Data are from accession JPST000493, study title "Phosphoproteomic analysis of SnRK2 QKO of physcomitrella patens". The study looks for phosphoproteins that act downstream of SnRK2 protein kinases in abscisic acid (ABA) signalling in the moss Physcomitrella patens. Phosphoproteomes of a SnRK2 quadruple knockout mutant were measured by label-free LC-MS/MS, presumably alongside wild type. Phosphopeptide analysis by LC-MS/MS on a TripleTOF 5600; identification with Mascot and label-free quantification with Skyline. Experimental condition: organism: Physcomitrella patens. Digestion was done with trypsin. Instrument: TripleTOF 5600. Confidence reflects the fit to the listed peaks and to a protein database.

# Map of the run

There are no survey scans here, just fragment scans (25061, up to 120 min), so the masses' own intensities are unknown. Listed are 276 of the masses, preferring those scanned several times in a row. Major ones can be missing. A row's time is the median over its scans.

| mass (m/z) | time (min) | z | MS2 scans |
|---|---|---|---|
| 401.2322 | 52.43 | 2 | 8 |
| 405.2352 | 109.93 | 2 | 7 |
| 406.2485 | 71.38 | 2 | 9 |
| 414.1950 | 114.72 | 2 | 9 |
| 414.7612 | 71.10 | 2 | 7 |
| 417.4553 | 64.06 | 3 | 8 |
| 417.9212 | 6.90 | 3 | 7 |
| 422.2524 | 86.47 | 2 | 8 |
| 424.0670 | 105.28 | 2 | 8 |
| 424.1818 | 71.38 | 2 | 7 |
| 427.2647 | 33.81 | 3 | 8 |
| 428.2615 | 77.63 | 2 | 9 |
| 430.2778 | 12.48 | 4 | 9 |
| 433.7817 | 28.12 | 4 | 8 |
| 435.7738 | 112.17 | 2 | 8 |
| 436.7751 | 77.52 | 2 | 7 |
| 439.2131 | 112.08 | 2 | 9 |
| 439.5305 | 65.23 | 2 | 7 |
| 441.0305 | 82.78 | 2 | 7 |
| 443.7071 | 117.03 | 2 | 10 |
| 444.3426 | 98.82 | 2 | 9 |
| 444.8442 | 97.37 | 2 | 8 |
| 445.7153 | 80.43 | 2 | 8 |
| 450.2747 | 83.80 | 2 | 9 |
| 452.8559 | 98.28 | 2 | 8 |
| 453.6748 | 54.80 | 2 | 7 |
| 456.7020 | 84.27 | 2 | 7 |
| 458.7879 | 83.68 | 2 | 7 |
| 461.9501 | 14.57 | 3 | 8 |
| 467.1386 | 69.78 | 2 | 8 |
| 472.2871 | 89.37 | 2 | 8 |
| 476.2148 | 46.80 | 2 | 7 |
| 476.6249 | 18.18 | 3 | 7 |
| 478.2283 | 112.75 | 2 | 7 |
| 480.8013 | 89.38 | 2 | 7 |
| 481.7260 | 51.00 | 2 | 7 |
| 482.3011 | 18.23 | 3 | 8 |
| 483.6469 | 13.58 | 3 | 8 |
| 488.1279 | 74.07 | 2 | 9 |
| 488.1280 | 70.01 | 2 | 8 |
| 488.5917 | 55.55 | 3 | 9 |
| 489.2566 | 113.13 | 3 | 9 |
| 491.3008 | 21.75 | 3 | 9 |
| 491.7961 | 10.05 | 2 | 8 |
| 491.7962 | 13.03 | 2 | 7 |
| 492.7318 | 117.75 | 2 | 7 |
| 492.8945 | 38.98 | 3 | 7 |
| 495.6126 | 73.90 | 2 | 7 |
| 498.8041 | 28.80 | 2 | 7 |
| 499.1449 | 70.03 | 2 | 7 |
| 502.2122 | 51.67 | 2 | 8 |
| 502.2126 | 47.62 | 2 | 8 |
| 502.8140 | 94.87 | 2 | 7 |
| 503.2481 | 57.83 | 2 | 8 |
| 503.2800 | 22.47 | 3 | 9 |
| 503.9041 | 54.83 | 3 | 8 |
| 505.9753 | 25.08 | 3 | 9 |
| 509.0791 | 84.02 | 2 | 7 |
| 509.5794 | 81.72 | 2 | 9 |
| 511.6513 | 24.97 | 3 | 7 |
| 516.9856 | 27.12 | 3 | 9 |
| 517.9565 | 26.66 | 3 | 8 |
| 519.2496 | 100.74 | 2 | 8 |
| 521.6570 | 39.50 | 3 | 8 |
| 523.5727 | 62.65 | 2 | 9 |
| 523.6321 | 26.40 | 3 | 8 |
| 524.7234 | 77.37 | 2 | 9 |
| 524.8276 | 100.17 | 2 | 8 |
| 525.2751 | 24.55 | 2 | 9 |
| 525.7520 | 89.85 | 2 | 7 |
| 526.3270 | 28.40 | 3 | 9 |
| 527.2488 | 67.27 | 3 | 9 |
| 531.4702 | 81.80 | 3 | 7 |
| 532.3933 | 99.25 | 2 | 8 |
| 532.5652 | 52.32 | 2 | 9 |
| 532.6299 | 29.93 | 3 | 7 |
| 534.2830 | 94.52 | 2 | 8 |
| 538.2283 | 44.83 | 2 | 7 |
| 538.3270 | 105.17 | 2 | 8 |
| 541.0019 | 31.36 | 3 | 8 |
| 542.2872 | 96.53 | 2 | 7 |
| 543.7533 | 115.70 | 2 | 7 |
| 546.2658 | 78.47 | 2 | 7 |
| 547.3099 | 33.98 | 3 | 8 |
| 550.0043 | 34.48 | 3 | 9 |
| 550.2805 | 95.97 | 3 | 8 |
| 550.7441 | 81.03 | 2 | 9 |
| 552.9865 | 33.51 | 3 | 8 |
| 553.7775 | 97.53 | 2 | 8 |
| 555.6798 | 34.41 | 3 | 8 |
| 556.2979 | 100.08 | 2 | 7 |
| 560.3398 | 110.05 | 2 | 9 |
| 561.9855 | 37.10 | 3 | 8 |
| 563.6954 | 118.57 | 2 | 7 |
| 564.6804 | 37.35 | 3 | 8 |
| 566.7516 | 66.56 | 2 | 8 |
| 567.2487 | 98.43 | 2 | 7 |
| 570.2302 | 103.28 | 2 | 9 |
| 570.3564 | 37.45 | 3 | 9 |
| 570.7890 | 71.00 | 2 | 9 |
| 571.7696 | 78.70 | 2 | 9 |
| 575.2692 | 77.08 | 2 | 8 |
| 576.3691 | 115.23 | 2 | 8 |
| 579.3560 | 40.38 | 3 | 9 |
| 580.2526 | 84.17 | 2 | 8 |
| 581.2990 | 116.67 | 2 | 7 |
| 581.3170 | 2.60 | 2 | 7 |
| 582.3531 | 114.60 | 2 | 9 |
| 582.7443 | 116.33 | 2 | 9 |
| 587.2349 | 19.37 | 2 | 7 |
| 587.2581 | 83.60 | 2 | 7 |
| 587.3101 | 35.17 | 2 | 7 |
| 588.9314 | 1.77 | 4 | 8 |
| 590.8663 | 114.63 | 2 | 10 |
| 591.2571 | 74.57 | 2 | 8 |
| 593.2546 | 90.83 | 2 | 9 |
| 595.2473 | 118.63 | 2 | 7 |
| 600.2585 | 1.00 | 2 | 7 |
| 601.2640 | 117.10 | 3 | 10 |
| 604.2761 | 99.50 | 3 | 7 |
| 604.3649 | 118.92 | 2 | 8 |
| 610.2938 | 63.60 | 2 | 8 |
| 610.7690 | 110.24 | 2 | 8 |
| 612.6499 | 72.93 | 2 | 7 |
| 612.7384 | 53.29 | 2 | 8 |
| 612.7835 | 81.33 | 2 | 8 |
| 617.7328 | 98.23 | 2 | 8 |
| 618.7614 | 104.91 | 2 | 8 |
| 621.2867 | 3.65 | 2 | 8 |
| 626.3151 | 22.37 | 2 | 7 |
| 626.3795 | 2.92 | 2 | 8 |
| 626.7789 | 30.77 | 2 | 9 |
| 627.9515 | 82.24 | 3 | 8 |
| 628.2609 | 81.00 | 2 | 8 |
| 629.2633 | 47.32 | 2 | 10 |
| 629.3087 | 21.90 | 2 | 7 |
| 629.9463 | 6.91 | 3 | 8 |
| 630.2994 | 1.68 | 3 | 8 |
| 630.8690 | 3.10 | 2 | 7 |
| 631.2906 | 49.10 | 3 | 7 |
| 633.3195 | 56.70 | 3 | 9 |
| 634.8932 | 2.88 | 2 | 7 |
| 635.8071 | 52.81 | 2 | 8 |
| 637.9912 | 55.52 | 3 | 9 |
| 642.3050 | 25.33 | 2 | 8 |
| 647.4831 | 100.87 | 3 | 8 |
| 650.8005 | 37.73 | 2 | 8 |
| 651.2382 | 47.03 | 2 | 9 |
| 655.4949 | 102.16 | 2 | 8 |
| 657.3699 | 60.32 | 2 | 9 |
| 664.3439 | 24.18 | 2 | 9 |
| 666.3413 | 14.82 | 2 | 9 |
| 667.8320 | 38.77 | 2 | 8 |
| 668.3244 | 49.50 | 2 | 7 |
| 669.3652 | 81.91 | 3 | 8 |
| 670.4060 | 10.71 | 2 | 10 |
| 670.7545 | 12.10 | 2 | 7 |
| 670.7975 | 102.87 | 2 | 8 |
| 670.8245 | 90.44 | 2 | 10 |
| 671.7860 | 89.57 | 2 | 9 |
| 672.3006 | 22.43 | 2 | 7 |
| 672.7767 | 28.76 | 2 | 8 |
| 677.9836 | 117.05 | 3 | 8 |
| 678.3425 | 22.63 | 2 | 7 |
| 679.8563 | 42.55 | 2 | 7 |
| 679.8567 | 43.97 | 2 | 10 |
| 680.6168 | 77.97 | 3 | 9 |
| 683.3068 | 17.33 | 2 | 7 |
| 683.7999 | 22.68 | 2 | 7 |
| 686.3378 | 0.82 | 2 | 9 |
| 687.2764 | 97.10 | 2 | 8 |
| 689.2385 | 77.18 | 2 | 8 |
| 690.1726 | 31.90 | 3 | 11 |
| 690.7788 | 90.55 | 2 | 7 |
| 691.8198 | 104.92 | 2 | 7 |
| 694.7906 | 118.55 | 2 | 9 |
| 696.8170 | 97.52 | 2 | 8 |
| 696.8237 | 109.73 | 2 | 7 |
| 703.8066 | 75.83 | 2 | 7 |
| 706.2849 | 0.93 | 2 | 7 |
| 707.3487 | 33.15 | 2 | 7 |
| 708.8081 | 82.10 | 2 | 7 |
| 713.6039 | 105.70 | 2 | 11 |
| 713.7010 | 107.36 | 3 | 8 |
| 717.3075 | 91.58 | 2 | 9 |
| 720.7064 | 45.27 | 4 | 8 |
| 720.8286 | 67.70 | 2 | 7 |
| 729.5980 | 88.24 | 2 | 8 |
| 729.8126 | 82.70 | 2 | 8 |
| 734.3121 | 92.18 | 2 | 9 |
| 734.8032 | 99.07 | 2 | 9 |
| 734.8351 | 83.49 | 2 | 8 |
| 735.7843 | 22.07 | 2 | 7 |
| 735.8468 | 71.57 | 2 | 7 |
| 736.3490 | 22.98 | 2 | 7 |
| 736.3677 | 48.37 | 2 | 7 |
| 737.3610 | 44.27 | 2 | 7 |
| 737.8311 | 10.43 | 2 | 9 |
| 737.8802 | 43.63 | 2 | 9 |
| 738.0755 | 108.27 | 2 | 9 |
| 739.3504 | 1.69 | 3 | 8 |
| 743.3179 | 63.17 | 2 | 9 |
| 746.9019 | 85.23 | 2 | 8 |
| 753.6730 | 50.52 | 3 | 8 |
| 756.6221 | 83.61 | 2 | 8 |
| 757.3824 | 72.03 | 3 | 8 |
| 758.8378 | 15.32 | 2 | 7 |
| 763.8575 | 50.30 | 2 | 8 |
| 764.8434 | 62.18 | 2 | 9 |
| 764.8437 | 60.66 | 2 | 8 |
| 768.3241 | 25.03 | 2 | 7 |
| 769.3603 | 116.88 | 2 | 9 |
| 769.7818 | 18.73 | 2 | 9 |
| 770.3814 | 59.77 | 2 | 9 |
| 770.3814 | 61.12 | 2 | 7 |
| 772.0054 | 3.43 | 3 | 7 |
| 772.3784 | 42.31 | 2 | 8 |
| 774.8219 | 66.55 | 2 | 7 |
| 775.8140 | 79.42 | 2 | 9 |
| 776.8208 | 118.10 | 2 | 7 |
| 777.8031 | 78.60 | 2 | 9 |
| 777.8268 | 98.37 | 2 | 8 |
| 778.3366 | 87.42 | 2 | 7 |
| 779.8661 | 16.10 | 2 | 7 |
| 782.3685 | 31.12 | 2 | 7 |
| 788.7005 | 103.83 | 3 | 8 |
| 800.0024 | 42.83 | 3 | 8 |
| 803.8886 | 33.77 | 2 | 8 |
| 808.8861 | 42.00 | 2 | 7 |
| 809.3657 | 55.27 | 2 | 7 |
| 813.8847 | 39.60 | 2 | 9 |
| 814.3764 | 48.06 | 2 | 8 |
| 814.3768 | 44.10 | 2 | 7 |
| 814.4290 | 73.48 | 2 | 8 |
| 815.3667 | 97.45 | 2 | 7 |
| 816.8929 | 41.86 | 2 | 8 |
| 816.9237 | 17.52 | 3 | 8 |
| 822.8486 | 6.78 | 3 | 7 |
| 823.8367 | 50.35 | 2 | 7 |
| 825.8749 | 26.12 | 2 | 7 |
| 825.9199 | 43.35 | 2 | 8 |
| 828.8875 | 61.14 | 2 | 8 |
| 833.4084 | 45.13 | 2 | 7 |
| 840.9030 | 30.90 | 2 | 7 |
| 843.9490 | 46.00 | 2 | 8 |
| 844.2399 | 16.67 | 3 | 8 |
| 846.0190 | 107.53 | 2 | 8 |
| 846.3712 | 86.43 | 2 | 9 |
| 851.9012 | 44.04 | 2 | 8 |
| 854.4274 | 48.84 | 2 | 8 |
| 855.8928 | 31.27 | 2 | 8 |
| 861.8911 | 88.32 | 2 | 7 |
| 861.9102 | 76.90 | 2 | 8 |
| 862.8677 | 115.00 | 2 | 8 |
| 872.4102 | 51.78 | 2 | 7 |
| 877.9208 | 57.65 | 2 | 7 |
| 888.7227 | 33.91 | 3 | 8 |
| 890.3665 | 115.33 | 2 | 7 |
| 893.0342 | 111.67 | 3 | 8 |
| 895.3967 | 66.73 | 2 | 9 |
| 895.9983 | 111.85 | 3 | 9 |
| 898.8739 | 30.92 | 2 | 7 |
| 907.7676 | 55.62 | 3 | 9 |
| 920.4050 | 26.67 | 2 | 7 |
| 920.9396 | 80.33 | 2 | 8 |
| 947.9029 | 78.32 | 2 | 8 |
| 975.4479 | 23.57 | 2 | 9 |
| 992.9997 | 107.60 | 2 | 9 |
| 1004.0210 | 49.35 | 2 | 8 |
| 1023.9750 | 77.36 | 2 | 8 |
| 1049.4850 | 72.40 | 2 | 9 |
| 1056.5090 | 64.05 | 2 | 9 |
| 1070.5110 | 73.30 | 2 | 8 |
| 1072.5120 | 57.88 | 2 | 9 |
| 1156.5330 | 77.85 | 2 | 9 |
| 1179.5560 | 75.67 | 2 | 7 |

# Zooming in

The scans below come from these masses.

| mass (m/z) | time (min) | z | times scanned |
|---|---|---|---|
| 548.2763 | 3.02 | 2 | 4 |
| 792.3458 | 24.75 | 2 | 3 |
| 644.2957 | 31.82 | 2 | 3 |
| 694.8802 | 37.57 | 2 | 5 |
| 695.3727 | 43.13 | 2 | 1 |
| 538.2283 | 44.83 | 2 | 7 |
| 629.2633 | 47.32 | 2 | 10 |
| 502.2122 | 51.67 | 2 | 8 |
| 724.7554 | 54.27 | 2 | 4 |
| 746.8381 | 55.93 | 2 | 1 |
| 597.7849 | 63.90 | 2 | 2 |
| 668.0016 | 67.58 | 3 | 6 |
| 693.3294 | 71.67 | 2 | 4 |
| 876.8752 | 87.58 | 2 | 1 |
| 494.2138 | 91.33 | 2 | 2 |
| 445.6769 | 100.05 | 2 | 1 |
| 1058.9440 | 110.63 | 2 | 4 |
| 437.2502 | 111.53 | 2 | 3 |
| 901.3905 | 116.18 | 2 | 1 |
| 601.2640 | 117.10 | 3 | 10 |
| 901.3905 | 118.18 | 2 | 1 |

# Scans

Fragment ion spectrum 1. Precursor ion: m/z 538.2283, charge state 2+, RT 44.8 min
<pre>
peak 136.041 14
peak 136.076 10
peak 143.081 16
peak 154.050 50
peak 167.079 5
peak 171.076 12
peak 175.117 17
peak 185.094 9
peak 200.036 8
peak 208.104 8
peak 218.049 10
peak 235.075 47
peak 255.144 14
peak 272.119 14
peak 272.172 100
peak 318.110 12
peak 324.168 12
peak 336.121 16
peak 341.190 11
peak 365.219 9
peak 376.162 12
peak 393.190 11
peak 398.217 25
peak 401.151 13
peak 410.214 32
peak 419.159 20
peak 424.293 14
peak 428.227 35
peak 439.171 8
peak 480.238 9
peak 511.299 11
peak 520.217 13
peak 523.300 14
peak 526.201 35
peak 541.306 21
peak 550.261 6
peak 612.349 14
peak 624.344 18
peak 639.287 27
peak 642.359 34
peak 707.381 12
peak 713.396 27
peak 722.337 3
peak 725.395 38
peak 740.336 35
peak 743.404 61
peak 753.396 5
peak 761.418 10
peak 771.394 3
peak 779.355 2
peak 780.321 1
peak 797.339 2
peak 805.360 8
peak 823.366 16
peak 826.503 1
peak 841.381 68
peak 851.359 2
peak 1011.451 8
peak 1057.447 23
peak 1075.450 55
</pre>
First choice: SM(ox)TTISS(ph)PR
Confidence: 99%
Identified fragments: y2 (272.172), y7 (841.381), y7-H3PO4 (743.404), p (1075.450), b2 (235.075), y6 (740.336), y4 (526.201), y4-H3PO4 (428.227), y6-H3PO4 (642.359), y5 (639.287), y5-H3PO4 (541.306), b4-H2O (419.159), y1 (175.117), b3 (336.121), y7-H2O (823.366), y2-NH3 (255.144), b2-CH4SO (171.076), b3-H2O (318.110), y3-H3PO4 (341.190), y3 (439.171), b5 (550.261)

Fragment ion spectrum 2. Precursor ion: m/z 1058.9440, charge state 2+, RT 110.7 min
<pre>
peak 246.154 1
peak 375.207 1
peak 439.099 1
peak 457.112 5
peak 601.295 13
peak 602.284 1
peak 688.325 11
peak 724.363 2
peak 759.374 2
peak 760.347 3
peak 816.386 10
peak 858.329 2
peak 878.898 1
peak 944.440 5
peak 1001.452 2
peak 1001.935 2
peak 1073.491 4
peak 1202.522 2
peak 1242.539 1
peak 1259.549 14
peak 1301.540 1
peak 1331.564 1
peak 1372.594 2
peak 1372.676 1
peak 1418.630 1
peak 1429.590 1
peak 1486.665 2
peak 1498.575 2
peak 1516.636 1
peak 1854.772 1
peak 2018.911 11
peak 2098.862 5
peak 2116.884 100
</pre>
First choice: VYSNS(ph)NLGEEQGASPEEAR
Confidence: 50%
Close rivals: VYS(ph)NSNLGEEQGASPEEAR - 45%; VY(ph)SNSNLGEEQGASPEEAR - 5%
The site of the modification is ambiguous.
Identified fragments under the best match: p (2116.884), y12 (1259.549), y5 (601.295), y6 (688.325), y8 (816.386), y9 (944.440), y10 (1073.491), y11 (1202.522), y14 (1486.665), b14-H2O (1498.575), b7 (858.329), y7 (759.374), b14-H3PO4 (1418.630), y17-H3PO4++ (878.898), y2 (246.154), y17 (1854.772), b13 (1429.590), y12-NH3 (1242.539), b13-H3PO4 (1331.564)

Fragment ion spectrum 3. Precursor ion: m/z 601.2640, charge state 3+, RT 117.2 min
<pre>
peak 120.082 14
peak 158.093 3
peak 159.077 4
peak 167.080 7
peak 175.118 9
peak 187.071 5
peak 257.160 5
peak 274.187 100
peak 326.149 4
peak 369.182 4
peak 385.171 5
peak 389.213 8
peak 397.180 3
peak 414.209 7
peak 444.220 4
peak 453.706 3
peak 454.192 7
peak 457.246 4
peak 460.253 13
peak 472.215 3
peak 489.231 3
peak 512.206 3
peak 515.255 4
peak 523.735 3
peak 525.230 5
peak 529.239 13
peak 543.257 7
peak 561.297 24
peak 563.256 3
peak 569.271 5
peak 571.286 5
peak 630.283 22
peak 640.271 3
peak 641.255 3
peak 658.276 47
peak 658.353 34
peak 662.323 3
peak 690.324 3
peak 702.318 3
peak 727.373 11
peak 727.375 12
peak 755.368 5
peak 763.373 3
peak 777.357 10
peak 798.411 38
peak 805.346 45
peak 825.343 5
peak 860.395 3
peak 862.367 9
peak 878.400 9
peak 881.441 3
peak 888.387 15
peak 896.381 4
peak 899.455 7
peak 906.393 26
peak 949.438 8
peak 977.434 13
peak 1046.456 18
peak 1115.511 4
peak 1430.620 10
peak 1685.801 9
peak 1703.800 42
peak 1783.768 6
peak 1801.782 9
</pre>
First choice: DAARDEFTAS(ph)PTADVR
Confidence: 99%
Identified fragments: y2 (274.187), b6 (658.276), b7 (805.346), y8-H3PO4 (798.411), y6 (658.353), b8 (906.393), y5 (561.297), a6 (630.283), b10-H3PO4 (1046.456), b8-H2O (888.387), immonium F (120.082), b9 (977.434), y4 (460.253), b5 (529.239), y7-H3PO4 (727.373), b14-H3PO4 (1430.620), a8 (878.400), p (1801.782), y1 (175.118), y3 (389.213), a9 (949.438), b4 (414.209), y9-H3PO4 (899.455), internal-PTAD (385.171), y7 (825.343), y2-NH3 (257.160), b2 (187.071), a2 (159.077), y8 (896.381), b4-NH3 (397.180), internal-ARDE (472.215), b8++ (453.706), b6-NH3 (641.255), y1-NH3 (158.093), b10-H3PO4++ (523.735), b5-NH3 (512.206), b6-H2O (640.271)

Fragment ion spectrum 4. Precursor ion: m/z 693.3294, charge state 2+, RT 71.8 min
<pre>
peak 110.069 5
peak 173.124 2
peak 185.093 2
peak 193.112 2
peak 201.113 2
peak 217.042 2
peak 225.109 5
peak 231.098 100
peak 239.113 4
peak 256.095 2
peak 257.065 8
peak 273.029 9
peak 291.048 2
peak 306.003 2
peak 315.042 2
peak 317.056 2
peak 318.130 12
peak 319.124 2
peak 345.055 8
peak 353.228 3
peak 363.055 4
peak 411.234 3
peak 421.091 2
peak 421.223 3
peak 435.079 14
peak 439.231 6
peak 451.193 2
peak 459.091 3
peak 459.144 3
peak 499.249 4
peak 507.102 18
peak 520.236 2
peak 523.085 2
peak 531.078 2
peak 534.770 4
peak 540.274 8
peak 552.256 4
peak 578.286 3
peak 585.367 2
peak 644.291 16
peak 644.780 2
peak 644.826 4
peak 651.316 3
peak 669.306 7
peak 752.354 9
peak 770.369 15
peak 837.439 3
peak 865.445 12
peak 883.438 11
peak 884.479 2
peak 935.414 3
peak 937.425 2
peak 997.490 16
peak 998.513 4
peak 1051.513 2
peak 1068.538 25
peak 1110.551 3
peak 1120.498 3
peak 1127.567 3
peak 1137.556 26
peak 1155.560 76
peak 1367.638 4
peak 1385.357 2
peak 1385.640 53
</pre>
First choice: TVTHTETLNASPD
Confidence: 99%
Identified fragments: y2 (231.098), b11 (1155.560), b11-H2O (1137.556), b10 (1068.538), b9 (997.490), b7 (770.369), b8-H2O (865.445), y3 (318.130), b8 (883.438), b7-H2O (752.354), b5 (540.274), b4 (439.231), immonium H (110.069), b9++ (499.249), b10++ (534.770), internal-TH (239.113), a4 (411.234), b11++ (578.286), b4-H2O (421.223), b6-H2O (651.316), a11 (1127.567), b10-NH3 (1051.513), internal-SP (185.093)

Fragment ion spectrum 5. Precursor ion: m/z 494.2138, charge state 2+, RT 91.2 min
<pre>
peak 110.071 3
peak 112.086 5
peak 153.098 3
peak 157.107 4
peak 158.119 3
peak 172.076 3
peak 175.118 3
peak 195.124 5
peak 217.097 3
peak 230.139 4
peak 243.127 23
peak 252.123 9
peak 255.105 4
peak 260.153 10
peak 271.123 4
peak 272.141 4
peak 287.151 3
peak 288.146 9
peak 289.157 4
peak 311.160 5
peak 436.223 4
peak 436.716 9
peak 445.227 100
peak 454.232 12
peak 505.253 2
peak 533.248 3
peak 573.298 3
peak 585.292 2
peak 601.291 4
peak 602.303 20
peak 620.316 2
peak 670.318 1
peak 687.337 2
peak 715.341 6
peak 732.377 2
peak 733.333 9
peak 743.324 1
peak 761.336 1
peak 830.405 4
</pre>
First choice: RMPS(ph)FNR
Confidence: 99%
Identified fragments: p-H3PO4++ (445.227), y5-H3PO4 (602.303), b4-H3PO4 (454.232), a2 (260.153), y6-H3PO4 (733.333), b2 (288.146), b6-H3PO4 (715.341), immonium R-NH3 (112.086), y3 (436.223), b5-H3PO4 (601.291), b2-NH3 (271.123), y1-H2O (157.107), y2 (289.157), y2-NH3 (272.141), y1 (175.118), y4-H3PO4 (505.253)

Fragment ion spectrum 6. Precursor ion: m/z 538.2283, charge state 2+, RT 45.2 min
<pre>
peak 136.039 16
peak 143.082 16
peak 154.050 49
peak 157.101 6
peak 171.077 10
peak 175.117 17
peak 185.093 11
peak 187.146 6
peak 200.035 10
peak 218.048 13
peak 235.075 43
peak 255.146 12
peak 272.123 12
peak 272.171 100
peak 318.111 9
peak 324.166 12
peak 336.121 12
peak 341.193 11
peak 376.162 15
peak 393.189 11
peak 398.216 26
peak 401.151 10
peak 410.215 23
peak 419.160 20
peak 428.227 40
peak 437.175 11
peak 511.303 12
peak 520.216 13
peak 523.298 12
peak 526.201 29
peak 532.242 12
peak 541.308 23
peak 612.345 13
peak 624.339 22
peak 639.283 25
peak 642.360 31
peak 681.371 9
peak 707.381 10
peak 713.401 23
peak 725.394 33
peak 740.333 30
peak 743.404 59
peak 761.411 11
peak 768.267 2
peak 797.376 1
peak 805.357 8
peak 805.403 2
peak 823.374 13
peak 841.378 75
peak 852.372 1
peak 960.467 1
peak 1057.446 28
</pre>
The same precursor as scan 1 and at about the same time. Recurring here: that scan's b2, b3, y1, y2, y4, y5, y6 and y7.
First choice: SM(ox)TTISS(ph)PR
Confidence: 98%
Identified fragments: y2 (272.171), y7 (841.378), y7-H3PO4 (743.404), b2 (235.075), y4-H3PO4 (428.227), y6-H3PO4 (642.360), y6 (740.333), y4 (526.201), y5 (639.283), y5-H3PO4 (541.308), b4-H2O (419.160), y1 (175.117), y7-H2O (823.374), b3-CH4SO (272.123), b5-H2O (532.242), y2-NH3 (255.146), b3 (336.121), b4 (437.175), y3-H3PO4 (341.193), b2-CH4SO (171.077), b3-H2O (318.111)

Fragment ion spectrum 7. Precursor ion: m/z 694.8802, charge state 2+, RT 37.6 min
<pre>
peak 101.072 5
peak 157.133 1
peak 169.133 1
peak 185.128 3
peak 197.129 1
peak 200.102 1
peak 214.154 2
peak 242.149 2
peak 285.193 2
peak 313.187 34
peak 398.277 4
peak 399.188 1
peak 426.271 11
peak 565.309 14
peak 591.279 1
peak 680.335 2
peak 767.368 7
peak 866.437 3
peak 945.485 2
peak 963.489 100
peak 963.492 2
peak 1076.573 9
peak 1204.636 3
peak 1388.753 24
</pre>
First choice: IAQIPVSDGYLGR
Confidence: 99%
Identified fragments: y9 (963.489), b3 (313.187), p (1388.753), y5 (565.309), b4 (426.271), y10 (1076.573), y7 (767.368), immonium Q (101.072), a4 (398.277), y8 (866.437), y11 (1204.636), b2 (185.128), internal-QI-CO (214.154), y6 (680.335), y9-H2O (945.485), internal-QI (242.149), a3 (285.193), internal-AQ (200.102), a2 (157.133), internal-PV (197.129), internal-PV-CO (169.133), internal-PVSD (399.188)

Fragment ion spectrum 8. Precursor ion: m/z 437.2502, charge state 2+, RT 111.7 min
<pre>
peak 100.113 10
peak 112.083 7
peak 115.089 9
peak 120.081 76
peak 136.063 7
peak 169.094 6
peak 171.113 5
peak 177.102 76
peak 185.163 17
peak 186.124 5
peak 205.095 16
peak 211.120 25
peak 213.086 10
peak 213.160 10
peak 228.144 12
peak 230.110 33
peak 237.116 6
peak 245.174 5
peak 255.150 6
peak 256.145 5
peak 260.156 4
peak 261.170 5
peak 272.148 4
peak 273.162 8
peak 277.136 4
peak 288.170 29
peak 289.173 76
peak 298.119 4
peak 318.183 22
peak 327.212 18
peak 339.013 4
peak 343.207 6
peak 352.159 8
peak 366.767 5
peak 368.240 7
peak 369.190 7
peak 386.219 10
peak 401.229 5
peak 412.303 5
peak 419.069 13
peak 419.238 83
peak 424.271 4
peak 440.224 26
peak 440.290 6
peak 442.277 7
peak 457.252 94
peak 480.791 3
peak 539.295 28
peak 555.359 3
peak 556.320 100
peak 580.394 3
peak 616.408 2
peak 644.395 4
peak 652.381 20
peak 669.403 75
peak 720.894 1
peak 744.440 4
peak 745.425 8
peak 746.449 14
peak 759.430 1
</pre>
First choice: GFLVARPN
Confidence: 99%
Identified fragments: y5 (556.320), y4 (457.252), immonium F (120.081), a2 (177.102), y6 (669.403), y2 (230.110), y5-NH3 (539.295), y4-NH3 (440.224), b3 (318.183), y6-NH3 (652.381), internal-VAR (327.212), internal-LV-CO (185.163), b2 (205.095), internal-AR (228.144), y3 (386.219), y2-NH3 (213.086), internal-LV (213.160), y3-NH3 (369.190), internal-VA (171.113), b6 (644.395)

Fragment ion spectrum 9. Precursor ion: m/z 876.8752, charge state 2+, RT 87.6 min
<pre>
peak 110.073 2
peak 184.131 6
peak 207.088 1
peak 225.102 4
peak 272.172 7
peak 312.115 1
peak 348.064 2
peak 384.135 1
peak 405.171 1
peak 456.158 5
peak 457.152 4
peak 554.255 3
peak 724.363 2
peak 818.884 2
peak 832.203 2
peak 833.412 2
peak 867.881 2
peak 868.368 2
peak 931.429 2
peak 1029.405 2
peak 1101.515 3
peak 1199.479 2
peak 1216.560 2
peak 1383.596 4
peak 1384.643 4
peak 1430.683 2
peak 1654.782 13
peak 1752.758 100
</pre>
First choice: HSTLDGLSNSSASGS(ph)PR
Confidence: 55%
Close rivals: HSTLDGLSNSSAS(ph)GSPR - 10%; HSTLDGLSNSS(ph)ASGSPR - 10%; HSTLDGLSNS(ph)SASGSPR - 10%; something else - 15%
The site of the modification is ambiguous.
Identified fragments under the best match: p (1752.758), y2 (272.172), b2 (225.102), b15-H3PO4 (1383.596), y12-H3PO4 (1101.515), b5 (554.255), y15-H3PO4 (1430.683), b7 (724.363), p-H2O++ (867.881), y10-H3PO4 (931.429), y10 (1029.405), y13-H3PO4 (1216.560), p-NH3++ (868.368), immonium H (110.073), b2-H2O (207.088)

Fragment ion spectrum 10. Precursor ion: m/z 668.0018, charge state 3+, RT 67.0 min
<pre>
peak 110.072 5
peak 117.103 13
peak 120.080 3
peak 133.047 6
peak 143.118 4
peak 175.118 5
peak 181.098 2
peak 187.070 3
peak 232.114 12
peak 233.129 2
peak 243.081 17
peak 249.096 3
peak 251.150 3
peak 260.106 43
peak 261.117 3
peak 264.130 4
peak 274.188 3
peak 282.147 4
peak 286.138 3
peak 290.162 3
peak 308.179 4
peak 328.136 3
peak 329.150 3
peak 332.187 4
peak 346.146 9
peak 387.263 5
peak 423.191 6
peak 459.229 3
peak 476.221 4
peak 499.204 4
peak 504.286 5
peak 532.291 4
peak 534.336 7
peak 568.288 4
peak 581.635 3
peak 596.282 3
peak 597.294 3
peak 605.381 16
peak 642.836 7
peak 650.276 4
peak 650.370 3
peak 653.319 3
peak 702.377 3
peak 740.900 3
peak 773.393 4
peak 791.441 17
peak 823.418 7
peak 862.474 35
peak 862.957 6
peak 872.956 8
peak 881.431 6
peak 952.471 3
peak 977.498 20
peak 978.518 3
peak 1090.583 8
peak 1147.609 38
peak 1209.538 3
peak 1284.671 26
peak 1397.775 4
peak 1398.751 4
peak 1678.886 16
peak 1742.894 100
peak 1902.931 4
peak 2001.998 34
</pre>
First choice: VC(cam)PTM(ox)LHGLDAGEAFIVR
Confidence: 99%
Identified fragments: y16 (1742.894), b2 (260.106), y11 (1147.609), y8 (862.474), p (2001.998), y12 (1284.671), y9 (977.498), y7 (791.441), y5 (605.381), y16-CH4SO (1678.886), a2 (232.114), internal-PTM(ox) (346.146), y10 (1090.583), y12++ (642.836), y15++ (823.418), y4 (534.336), y16-H2O++ (862.957), y1 (175.118), immonium H (110.072), y13 (1397.775), y17 (1902.931), y2 (274.188), y16+++ (581.635), internal-PTM(ox)LH (596.282), immonium F (120.080), internal-DA (187.070), internal-GLD (286.138), internal-PTM(ox)L (459.229), internal-LH (251.150)

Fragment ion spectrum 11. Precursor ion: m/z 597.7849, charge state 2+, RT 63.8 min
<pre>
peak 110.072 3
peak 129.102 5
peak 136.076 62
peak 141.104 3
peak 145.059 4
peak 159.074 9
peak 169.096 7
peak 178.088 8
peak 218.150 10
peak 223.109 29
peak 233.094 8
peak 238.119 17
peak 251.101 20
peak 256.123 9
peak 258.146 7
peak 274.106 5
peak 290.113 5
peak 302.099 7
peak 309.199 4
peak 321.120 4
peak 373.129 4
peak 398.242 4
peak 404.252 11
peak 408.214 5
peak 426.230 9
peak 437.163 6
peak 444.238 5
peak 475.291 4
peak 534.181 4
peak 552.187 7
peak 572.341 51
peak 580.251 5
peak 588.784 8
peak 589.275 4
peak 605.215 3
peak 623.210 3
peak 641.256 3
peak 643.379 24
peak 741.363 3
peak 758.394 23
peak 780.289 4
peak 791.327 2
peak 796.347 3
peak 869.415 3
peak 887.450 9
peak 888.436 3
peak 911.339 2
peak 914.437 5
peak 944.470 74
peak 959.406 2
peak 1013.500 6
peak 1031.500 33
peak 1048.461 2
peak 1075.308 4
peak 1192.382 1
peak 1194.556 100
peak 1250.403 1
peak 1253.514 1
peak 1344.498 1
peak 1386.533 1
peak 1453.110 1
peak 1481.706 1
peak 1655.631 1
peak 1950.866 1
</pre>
First choice: YSGEDAPASVAK
Confidence: 99%
Identified fragments: y10 (944.470), immonium Y (136.076), y6 (572.341), y11 (1031.500), a2 (223.109), y7 (643.379), y8 (758.394), b2 (251.101), y4 (404.252), y2 (218.150), y9 (887.450), b2-H2O (233.094), p-H2O++ (588.784), internal-GED (302.099), internal-AP (169.096), internal-ASV (258.146), b5 (552.187), b4 (437.163), y11-H2O (1013.500), y1-H2O (129.102), internal-SGE (274.106), b3-H2O (290.113), internal-SG (145.059), y5 (475.291), b5-H2O (534.181), p-NH3++ (589.275), b6-H2O (605.215), internal-AP-CO (141.104), b8 (791.327), b10-H2O (959.406), b11 (1048.461)

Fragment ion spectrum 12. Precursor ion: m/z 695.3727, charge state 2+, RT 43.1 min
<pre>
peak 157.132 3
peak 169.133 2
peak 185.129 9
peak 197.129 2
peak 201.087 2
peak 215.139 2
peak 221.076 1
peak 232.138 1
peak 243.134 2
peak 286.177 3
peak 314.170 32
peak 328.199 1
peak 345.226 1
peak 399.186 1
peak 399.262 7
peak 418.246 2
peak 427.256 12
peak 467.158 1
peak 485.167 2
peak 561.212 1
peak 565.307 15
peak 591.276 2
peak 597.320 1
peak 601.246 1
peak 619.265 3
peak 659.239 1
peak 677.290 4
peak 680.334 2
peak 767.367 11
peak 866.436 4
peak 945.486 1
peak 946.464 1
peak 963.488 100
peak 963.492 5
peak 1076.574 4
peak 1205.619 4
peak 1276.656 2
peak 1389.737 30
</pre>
Against scan 7, this peptide measures about 0.99 Da heavier. Shared peaks include scan 7's b2, y5, y6, y7, y8, y9 and y10. Moved by the same mass: that scan's b3 to 314.170, b4 to 427.256, y11 to 1205.619.
First choice: IAQ(deam)IPVSDGYLGR
Confidence: 99%
Identified fragments: y9 (963.488), b3 (314.170), p (1389.737), y5 (565.307), b4 (427.256), y7 (767.367), b2 (185.129), a4 (399.262), y8 (866.436), y11 (1205.619), y10 (1076.574), a2 (157.132), a3 (286.177), internal-Q(deam)I-CO (215.139), y6 (680.334), internal-Q(deam)I (243.134), internal-PV-CO (169.133), y12 (1276.656), internal-AQ(deam) (201.087), internal-PV (197.129), y2 (232.138), y9-NH3 (946.464), y9-H2O (945.486), y3 (345.226), internal-PVSD (399.186), y3-NH3 (328.199)

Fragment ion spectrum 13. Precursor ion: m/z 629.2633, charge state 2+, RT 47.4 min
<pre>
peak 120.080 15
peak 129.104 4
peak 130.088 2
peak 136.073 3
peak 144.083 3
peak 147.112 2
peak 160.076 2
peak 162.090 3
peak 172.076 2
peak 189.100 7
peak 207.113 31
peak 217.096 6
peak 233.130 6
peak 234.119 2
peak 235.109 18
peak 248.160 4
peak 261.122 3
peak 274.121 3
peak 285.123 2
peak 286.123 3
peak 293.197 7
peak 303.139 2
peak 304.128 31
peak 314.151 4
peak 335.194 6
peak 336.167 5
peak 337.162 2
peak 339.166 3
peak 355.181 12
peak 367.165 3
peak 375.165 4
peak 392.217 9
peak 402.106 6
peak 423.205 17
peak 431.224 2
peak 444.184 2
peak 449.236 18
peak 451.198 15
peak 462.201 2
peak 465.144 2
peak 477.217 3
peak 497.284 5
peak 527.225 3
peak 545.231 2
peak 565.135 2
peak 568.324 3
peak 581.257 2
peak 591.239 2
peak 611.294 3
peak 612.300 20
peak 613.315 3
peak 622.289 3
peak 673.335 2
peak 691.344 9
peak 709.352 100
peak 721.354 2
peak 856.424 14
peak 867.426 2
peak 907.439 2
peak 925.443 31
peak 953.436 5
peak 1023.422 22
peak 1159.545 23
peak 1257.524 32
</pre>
First choice: SFS(ph)FPYGGSTK
Confidence: 99%
Identified fragments: y7 (709.352), p (1257.524), a2 (207.113), y9-H3PO4 (925.443), b3-H3PO4 (304.128), y9 (1023.422), y6 (612.300), b2 (235.109), y5 (449.236), immonium F (120.080), b4-H3PO4 (451.198), y8 (856.424), y7++ (355.181), y4 (392.217), y7-H2O (691.344), y3 (335.194), b2-H2O (217.096), b3 (402.106), internal-PY-CO (233.130), y1-H2O (129.104), y2 (248.160), internal-PYGG (375.165), internal-PY (261.122), immonium Y (136.073), y5-H2O (431.224), y1 (147.112), y1-NH3 (130.088), internal-PYGGS (462.201)

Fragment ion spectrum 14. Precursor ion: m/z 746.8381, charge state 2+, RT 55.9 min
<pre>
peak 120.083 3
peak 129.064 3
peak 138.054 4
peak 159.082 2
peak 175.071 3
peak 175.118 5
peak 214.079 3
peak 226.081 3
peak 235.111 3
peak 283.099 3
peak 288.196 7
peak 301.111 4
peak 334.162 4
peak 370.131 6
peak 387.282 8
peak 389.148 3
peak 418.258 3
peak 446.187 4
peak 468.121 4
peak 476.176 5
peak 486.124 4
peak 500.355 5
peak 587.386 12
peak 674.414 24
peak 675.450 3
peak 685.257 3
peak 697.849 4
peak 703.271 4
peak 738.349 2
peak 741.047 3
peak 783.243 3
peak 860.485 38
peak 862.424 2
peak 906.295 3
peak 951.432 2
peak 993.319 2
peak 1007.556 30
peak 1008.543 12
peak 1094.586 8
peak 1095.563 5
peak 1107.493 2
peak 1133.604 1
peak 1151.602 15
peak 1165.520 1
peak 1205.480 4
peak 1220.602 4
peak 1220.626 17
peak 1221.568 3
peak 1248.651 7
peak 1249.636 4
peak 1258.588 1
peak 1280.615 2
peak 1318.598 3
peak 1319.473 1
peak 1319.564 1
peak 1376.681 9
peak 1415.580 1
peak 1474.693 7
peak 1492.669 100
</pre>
First choice: SSS(ph)GSFDASSIVLR
Confidence: 99%
Identified fragments: p (1492.669), y8 (860.485), y9 (1007.556), y6 (674.414), y12-H3PO4 (1220.626), y11 (1151.602), y5 (587.386), y10 (1094.586), y1 (175.118), y4 (500.355), b5 (486.124), b4-H3PO4 (301.111), b5-H2O (468.121), p-H3PO4++ (697.849), b12 (1205.480), immonium F (120.083), y12 (1318.598), b2 (175.071), b9 (906.295), b10 (993.319), b12-H3PO4 (1107.493), y11-H2O (1133.604)

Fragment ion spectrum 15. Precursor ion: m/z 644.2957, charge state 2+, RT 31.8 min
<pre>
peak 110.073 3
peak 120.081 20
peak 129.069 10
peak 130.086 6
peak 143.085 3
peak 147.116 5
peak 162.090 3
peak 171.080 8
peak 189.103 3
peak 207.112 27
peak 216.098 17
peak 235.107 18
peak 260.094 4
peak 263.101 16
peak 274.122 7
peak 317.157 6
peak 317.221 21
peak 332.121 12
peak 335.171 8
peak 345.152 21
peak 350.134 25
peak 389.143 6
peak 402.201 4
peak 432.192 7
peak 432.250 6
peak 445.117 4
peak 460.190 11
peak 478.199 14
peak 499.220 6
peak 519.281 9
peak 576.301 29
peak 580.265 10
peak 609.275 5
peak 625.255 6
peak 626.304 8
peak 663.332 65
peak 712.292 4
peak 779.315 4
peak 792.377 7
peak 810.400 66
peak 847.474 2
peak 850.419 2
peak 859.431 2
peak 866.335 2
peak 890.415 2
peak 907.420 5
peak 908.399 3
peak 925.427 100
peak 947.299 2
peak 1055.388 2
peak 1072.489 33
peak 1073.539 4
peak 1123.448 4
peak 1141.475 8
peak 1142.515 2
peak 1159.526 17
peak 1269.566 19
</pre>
First choice: GASFDFSGSDGLK
Confidence: 99%
Identified fragments: y9 (925.427), y8 (810.400), y7 (663.332), y10 (1072.489), y6 (576.301), internal-SF-CO (207.112), internal-SFD (350.134), b4-H2O (345.152), y3 (317.221), immonium F (120.081), internal-SF (235.107), y11 (1159.526), b3 (216.098), internal-FD (263.101), b5 (478.199), b5-H2O (460.190), y11++ (580.265), y5 (519.281), b12 (1141.475), y8-H2O (792.377), b6 (625.255), y4 (432.250), y1-NH3 (130.086), y9-H2O (907.420), b7 (712.292), b12-H2O (1123.448), y9-NH3 (908.399), y11-NH3 (1142.515)

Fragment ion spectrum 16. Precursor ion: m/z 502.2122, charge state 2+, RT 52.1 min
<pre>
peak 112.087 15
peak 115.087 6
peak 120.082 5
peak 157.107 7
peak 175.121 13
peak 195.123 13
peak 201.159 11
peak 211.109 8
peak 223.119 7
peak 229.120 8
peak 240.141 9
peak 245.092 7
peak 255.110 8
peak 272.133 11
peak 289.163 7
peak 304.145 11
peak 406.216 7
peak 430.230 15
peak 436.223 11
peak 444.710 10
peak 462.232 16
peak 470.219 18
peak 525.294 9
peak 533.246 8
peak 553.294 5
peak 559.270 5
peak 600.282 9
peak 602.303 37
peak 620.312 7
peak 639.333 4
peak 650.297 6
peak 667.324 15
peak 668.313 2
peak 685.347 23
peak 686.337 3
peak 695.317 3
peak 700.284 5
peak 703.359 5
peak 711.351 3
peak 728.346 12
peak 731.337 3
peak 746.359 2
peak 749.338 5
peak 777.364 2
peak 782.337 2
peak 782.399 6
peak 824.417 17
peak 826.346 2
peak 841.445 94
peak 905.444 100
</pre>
Compared with scan 5, the neutral mass is about 16.00 Da heavier. Recurring here: scan 5's y1 and y2. Shifted by that mass: scan 5's b2 to 304.145.
First choice: RM(ox)PS(ph)FNR
Confidence: 99%
Identified fragments: y5-H3PO4 (602.303), b4-H3PO4 (470.219), immonium R-NH3 (112.087), y1 (175.121), b2 (304.145), y2-NH3 (272.133), y2 (289.163), immonium F (120.082), y5 (700.284), y6-H3PO4 (749.338), b6-H3PO4 (731.337)

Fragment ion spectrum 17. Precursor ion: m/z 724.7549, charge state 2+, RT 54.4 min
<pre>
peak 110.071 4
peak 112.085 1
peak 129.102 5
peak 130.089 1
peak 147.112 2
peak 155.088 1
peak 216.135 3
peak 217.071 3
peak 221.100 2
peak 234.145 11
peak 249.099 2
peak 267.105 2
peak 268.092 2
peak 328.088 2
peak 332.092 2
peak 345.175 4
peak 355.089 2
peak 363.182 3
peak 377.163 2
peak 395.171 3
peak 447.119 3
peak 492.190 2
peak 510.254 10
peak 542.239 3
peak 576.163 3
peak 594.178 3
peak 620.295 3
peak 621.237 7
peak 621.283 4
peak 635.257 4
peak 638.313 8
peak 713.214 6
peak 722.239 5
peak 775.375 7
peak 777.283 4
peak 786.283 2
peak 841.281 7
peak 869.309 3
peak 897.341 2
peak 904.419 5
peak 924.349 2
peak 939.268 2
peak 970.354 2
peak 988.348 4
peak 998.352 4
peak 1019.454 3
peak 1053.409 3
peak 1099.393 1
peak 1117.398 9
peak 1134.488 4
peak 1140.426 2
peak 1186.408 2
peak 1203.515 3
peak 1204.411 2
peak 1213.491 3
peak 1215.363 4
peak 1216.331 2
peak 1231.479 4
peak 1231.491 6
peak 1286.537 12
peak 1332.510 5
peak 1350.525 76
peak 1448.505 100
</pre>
First choice: M(ox)S(ph)DDEHQFESK
Confidence: 99%
Identified fragments: p (1448.505), y2 (234.145), y4 (510.254), b9-H3PO4 (1117.398), y5 (638.313), y6 (775.375), b7-H3PO4 (841.281), b6-H3PO4 (713.214), y7 (904.419), y1-H2O (129.102), immonium H (110.071), y5-NH3 (621.283), y9 (1134.488), b9 (1215.363), b8-H3PO4 (988.348), y3-H2O (345.175), b5-H3PO4 (576.163), internal-EHQ (395.171), y8 (1019.454), y3 (363.182), internal-EHQF (542.239), y2-H2O (216.135), b4-H3PO4 (447.119), y5-H2O (620.295), y10-H3PO4 (1203.515), b10-H3PO4 (1204.411), b3-H3PO4 (332.092), y1 (147.112), b7 (939.268)

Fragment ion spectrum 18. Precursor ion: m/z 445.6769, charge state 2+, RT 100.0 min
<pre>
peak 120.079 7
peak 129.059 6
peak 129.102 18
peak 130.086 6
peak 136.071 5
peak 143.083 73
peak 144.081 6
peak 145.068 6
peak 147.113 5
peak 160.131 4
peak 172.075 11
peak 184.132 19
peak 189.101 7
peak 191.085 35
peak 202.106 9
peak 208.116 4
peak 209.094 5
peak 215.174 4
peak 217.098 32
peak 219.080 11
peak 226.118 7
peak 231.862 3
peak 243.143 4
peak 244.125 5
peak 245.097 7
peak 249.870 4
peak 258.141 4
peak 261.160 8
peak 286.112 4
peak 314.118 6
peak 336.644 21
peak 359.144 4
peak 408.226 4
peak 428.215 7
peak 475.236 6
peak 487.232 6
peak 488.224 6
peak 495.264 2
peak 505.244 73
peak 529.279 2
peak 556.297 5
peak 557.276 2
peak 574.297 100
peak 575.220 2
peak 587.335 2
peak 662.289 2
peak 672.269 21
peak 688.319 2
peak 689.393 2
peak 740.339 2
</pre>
First choice: SMPS(ph)FNK
Confidence: 99%
Identified fragments: y5-H3PO4 (574.297), a2 (191.085), y5 (672.269), y5++ (336.644), y1-H2O (129.102), b2 (219.080), y2 (261.160), immonium F (120.079), y1-NH3 (130.086), y2-NH3 (244.125), y1 (147.113), y3 (408.226), y4 (575.220)

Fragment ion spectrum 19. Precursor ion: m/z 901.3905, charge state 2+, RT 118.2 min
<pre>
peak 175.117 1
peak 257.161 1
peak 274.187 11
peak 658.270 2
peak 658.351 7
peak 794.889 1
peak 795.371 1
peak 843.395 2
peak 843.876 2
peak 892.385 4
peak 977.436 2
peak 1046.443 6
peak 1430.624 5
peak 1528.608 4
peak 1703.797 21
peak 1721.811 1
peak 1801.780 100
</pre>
Same neutral mass as scan 3, in a different charge state. Recurring here: scan 3's b6, b9, y1, y2 and y6.
First choice: DAARDEFTAS(ph)PTADVR
Confidence: 90%
Identified fragments: p (1801.780), y2 (274.187), y6 (658.351), b10-H3PO4 (1046.443), b14-H3PO4 (1430.624), b14 (1528.608), p-H2O++ (892.385), b6 (658.270), b9 (977.436), y15++ (843.876), y15-H3PO4++ (794.889), y1 (175.117), y2-NH3 (257.161)

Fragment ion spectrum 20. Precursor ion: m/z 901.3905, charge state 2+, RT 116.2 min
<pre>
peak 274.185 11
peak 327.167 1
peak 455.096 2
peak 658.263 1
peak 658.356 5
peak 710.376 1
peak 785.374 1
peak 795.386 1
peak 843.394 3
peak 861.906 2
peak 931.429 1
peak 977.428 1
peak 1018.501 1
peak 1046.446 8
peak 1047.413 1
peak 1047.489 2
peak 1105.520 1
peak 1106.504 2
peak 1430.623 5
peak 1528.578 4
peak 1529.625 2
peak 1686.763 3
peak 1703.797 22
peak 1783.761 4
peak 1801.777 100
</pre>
The same precursor as scan 19, but 2 min earlier. The peaks in common include scan 19's b9, b14, y2 and y6.
First choice: DAARDEFTAS(ph)PTADVR
Confidence: 90%
Identified fragments: p (1801.777), y2 (274.185), b10-H3PO4 (1046.446), b14-H3PO4 (1430.623), y6 (658.356), b14 (1528.578), y15 (1686.763), b9 (977.428)

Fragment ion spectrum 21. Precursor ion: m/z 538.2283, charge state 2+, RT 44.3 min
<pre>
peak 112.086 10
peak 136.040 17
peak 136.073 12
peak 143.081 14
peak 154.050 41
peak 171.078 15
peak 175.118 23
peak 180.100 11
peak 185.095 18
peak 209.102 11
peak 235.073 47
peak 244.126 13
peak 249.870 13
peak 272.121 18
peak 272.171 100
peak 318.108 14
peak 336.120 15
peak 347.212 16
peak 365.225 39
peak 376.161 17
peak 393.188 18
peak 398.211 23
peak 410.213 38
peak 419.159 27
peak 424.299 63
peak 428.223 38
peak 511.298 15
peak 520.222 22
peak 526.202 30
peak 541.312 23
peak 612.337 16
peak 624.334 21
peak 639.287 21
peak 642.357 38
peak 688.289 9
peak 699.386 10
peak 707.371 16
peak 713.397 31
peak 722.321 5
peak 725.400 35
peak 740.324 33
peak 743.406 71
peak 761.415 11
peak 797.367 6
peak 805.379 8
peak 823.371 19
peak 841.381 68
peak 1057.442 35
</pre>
The same precursor as scan 1. Shared peaks include that scan's b2, b3, y1, y2, y4, y5, y6 and y7.
First choice: SM(ox)TTISS(ph)PR
Confidence: 90%
Close rivals: SM(ox)TTIS(ph)SPR - 10%
The site of the modification is ambiguous.
Identified fragments under the best match: y2 (272.171), y7-H3PO4 (743.406), y7 (841.381), b2 (235.073), y6-H3PO4 (642.357), y4-H3PO4 (428.223), y6 (740.324), y4 (526.202), b4-H2O (419.159), y1 (175.118), y5-H3PO4 (541.312), y5 (639.287), y7-H2O (823.371), b3-CH4SO (272.121), b3 (336.120), b3-H2O (318.108), immonium R-NH3 (112.086), y6-H2O (722.321)

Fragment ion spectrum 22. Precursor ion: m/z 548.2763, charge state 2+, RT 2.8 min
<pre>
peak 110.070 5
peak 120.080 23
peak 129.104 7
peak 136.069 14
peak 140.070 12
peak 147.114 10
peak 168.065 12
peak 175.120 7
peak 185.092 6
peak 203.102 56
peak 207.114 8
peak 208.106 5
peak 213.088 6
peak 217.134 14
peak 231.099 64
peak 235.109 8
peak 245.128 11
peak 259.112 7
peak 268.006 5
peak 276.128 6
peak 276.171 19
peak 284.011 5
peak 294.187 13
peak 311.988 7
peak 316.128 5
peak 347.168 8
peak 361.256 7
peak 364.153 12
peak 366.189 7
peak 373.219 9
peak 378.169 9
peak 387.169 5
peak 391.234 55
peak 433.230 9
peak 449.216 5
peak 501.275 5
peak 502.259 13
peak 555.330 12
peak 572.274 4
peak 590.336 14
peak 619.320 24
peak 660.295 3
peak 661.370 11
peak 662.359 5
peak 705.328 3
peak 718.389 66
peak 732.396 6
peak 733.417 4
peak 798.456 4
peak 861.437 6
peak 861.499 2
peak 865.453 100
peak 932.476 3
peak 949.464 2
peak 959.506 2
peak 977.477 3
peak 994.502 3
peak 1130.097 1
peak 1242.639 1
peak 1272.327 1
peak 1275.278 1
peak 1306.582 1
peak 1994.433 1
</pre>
First choice: TEFGAAQPFK
Confidence: 99%
Identified fragments: y8 (865.453), y7 (718.389), b2 (231.099), a2 (203.102), y3 (391.234), immonium F (120.080), y2-H2O (276.171), internal-PF-CO (217.134), y5 (590.336), y4-NH3 (502.259), y2 (294.187), y6 (661.370), internal-PF (245.128), y1 (147.114), y8++ (433.230), b3 (378.169), y1-H2O (129.104), b2-H2O (213.088), y9 (994.502), b7 (705.328), y9-NH3 (977.477), b9 (949.464)

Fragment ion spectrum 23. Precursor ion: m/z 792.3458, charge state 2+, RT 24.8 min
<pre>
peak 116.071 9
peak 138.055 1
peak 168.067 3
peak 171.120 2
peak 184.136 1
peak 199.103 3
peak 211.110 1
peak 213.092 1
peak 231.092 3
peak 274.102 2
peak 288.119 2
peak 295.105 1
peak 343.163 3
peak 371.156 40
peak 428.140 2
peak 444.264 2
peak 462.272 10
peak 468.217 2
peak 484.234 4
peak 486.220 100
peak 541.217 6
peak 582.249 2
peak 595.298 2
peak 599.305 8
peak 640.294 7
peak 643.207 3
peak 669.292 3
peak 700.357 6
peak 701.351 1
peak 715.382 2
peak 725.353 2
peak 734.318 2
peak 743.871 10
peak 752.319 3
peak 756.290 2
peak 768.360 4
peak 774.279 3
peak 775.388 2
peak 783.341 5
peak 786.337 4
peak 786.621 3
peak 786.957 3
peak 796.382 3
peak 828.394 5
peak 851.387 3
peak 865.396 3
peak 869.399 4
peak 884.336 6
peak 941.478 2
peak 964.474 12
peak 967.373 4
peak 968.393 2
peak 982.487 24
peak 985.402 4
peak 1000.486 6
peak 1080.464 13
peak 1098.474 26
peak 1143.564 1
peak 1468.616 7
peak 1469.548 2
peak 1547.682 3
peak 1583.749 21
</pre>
First choice: VS(ph)SSSDLQTIPTGDP
Confidence: 30%
Close rivals: VSSS(ph)SDLQTIPTGDP - 30%; VSS(ph)SSDLQTIPTGDP - 25%; VSSSS(ph)DLQTIPTGDP - 10%
The site of the modification is ambiguous.
Identified fragments under the best match: y5 (486.220), y4-H2O (371.156), b10 (1098.474), b10-H2O (1080.464), y1 (116.071), y6 (599.305), b14 (1468.616), y7 (700.357), b8 (884.336), b10-H3PO4 (1000.486), p-H2O++ (783.341), y8 (828.394), b9-H2O (967.373), b9 (985.402), b4-H3PO4 (343.163), b6 (643.207), b7 (756.290), y5-H2O (468.217), y3 (288.119), y9 (941.478), internal-TGD (274.102), y11 (1143.564)

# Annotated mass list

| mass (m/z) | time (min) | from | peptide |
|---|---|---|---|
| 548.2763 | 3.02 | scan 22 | TEFGAAQPFK |
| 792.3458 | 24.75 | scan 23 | VS(ph)SSSDLQTIPTGDP (site uncertain) |
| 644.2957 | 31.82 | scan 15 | GASFDFSGSDGLK |
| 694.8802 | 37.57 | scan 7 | IAQIPVSDGYLGR |
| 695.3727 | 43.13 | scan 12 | IAQ(deam)IPVSDGYLGR |
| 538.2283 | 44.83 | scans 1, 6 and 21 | SM(ox)TTISS(ph)PR |
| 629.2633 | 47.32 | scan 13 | SFS(ph)FPYGGSTK |
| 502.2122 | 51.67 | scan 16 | RM(ox)PS(ph)FNR |
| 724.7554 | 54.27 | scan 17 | M(ox)S(ph)DDEHQFESK |
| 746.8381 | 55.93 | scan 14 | SSS(ph)GSFDASSIVLR |
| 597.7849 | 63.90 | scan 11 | YSGEDAPASVAK |
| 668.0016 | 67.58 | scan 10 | VC(cam)PTM(ox)LHGLDAGEAFIVR |
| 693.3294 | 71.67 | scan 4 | TVTHTETLNASPD |
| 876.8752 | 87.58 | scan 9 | HSTLDGLSNSSASGS(ph)PR (uncertain) |
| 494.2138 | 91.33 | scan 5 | RMPS(ph)FNR |
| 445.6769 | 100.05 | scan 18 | SMPS(ph)FNK |
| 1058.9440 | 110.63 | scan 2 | VYSNS(ph)NLGEEQGASPEEAR (site uncertain) |
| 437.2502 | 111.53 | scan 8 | GFLVARPN |
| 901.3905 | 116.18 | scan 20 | DAARDEFTAS(ph)PTADVR |
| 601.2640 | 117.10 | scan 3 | DAARDEFTAS(ph)PTADVR |
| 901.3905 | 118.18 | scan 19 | DAARDEFTAS(ph)PTADVR |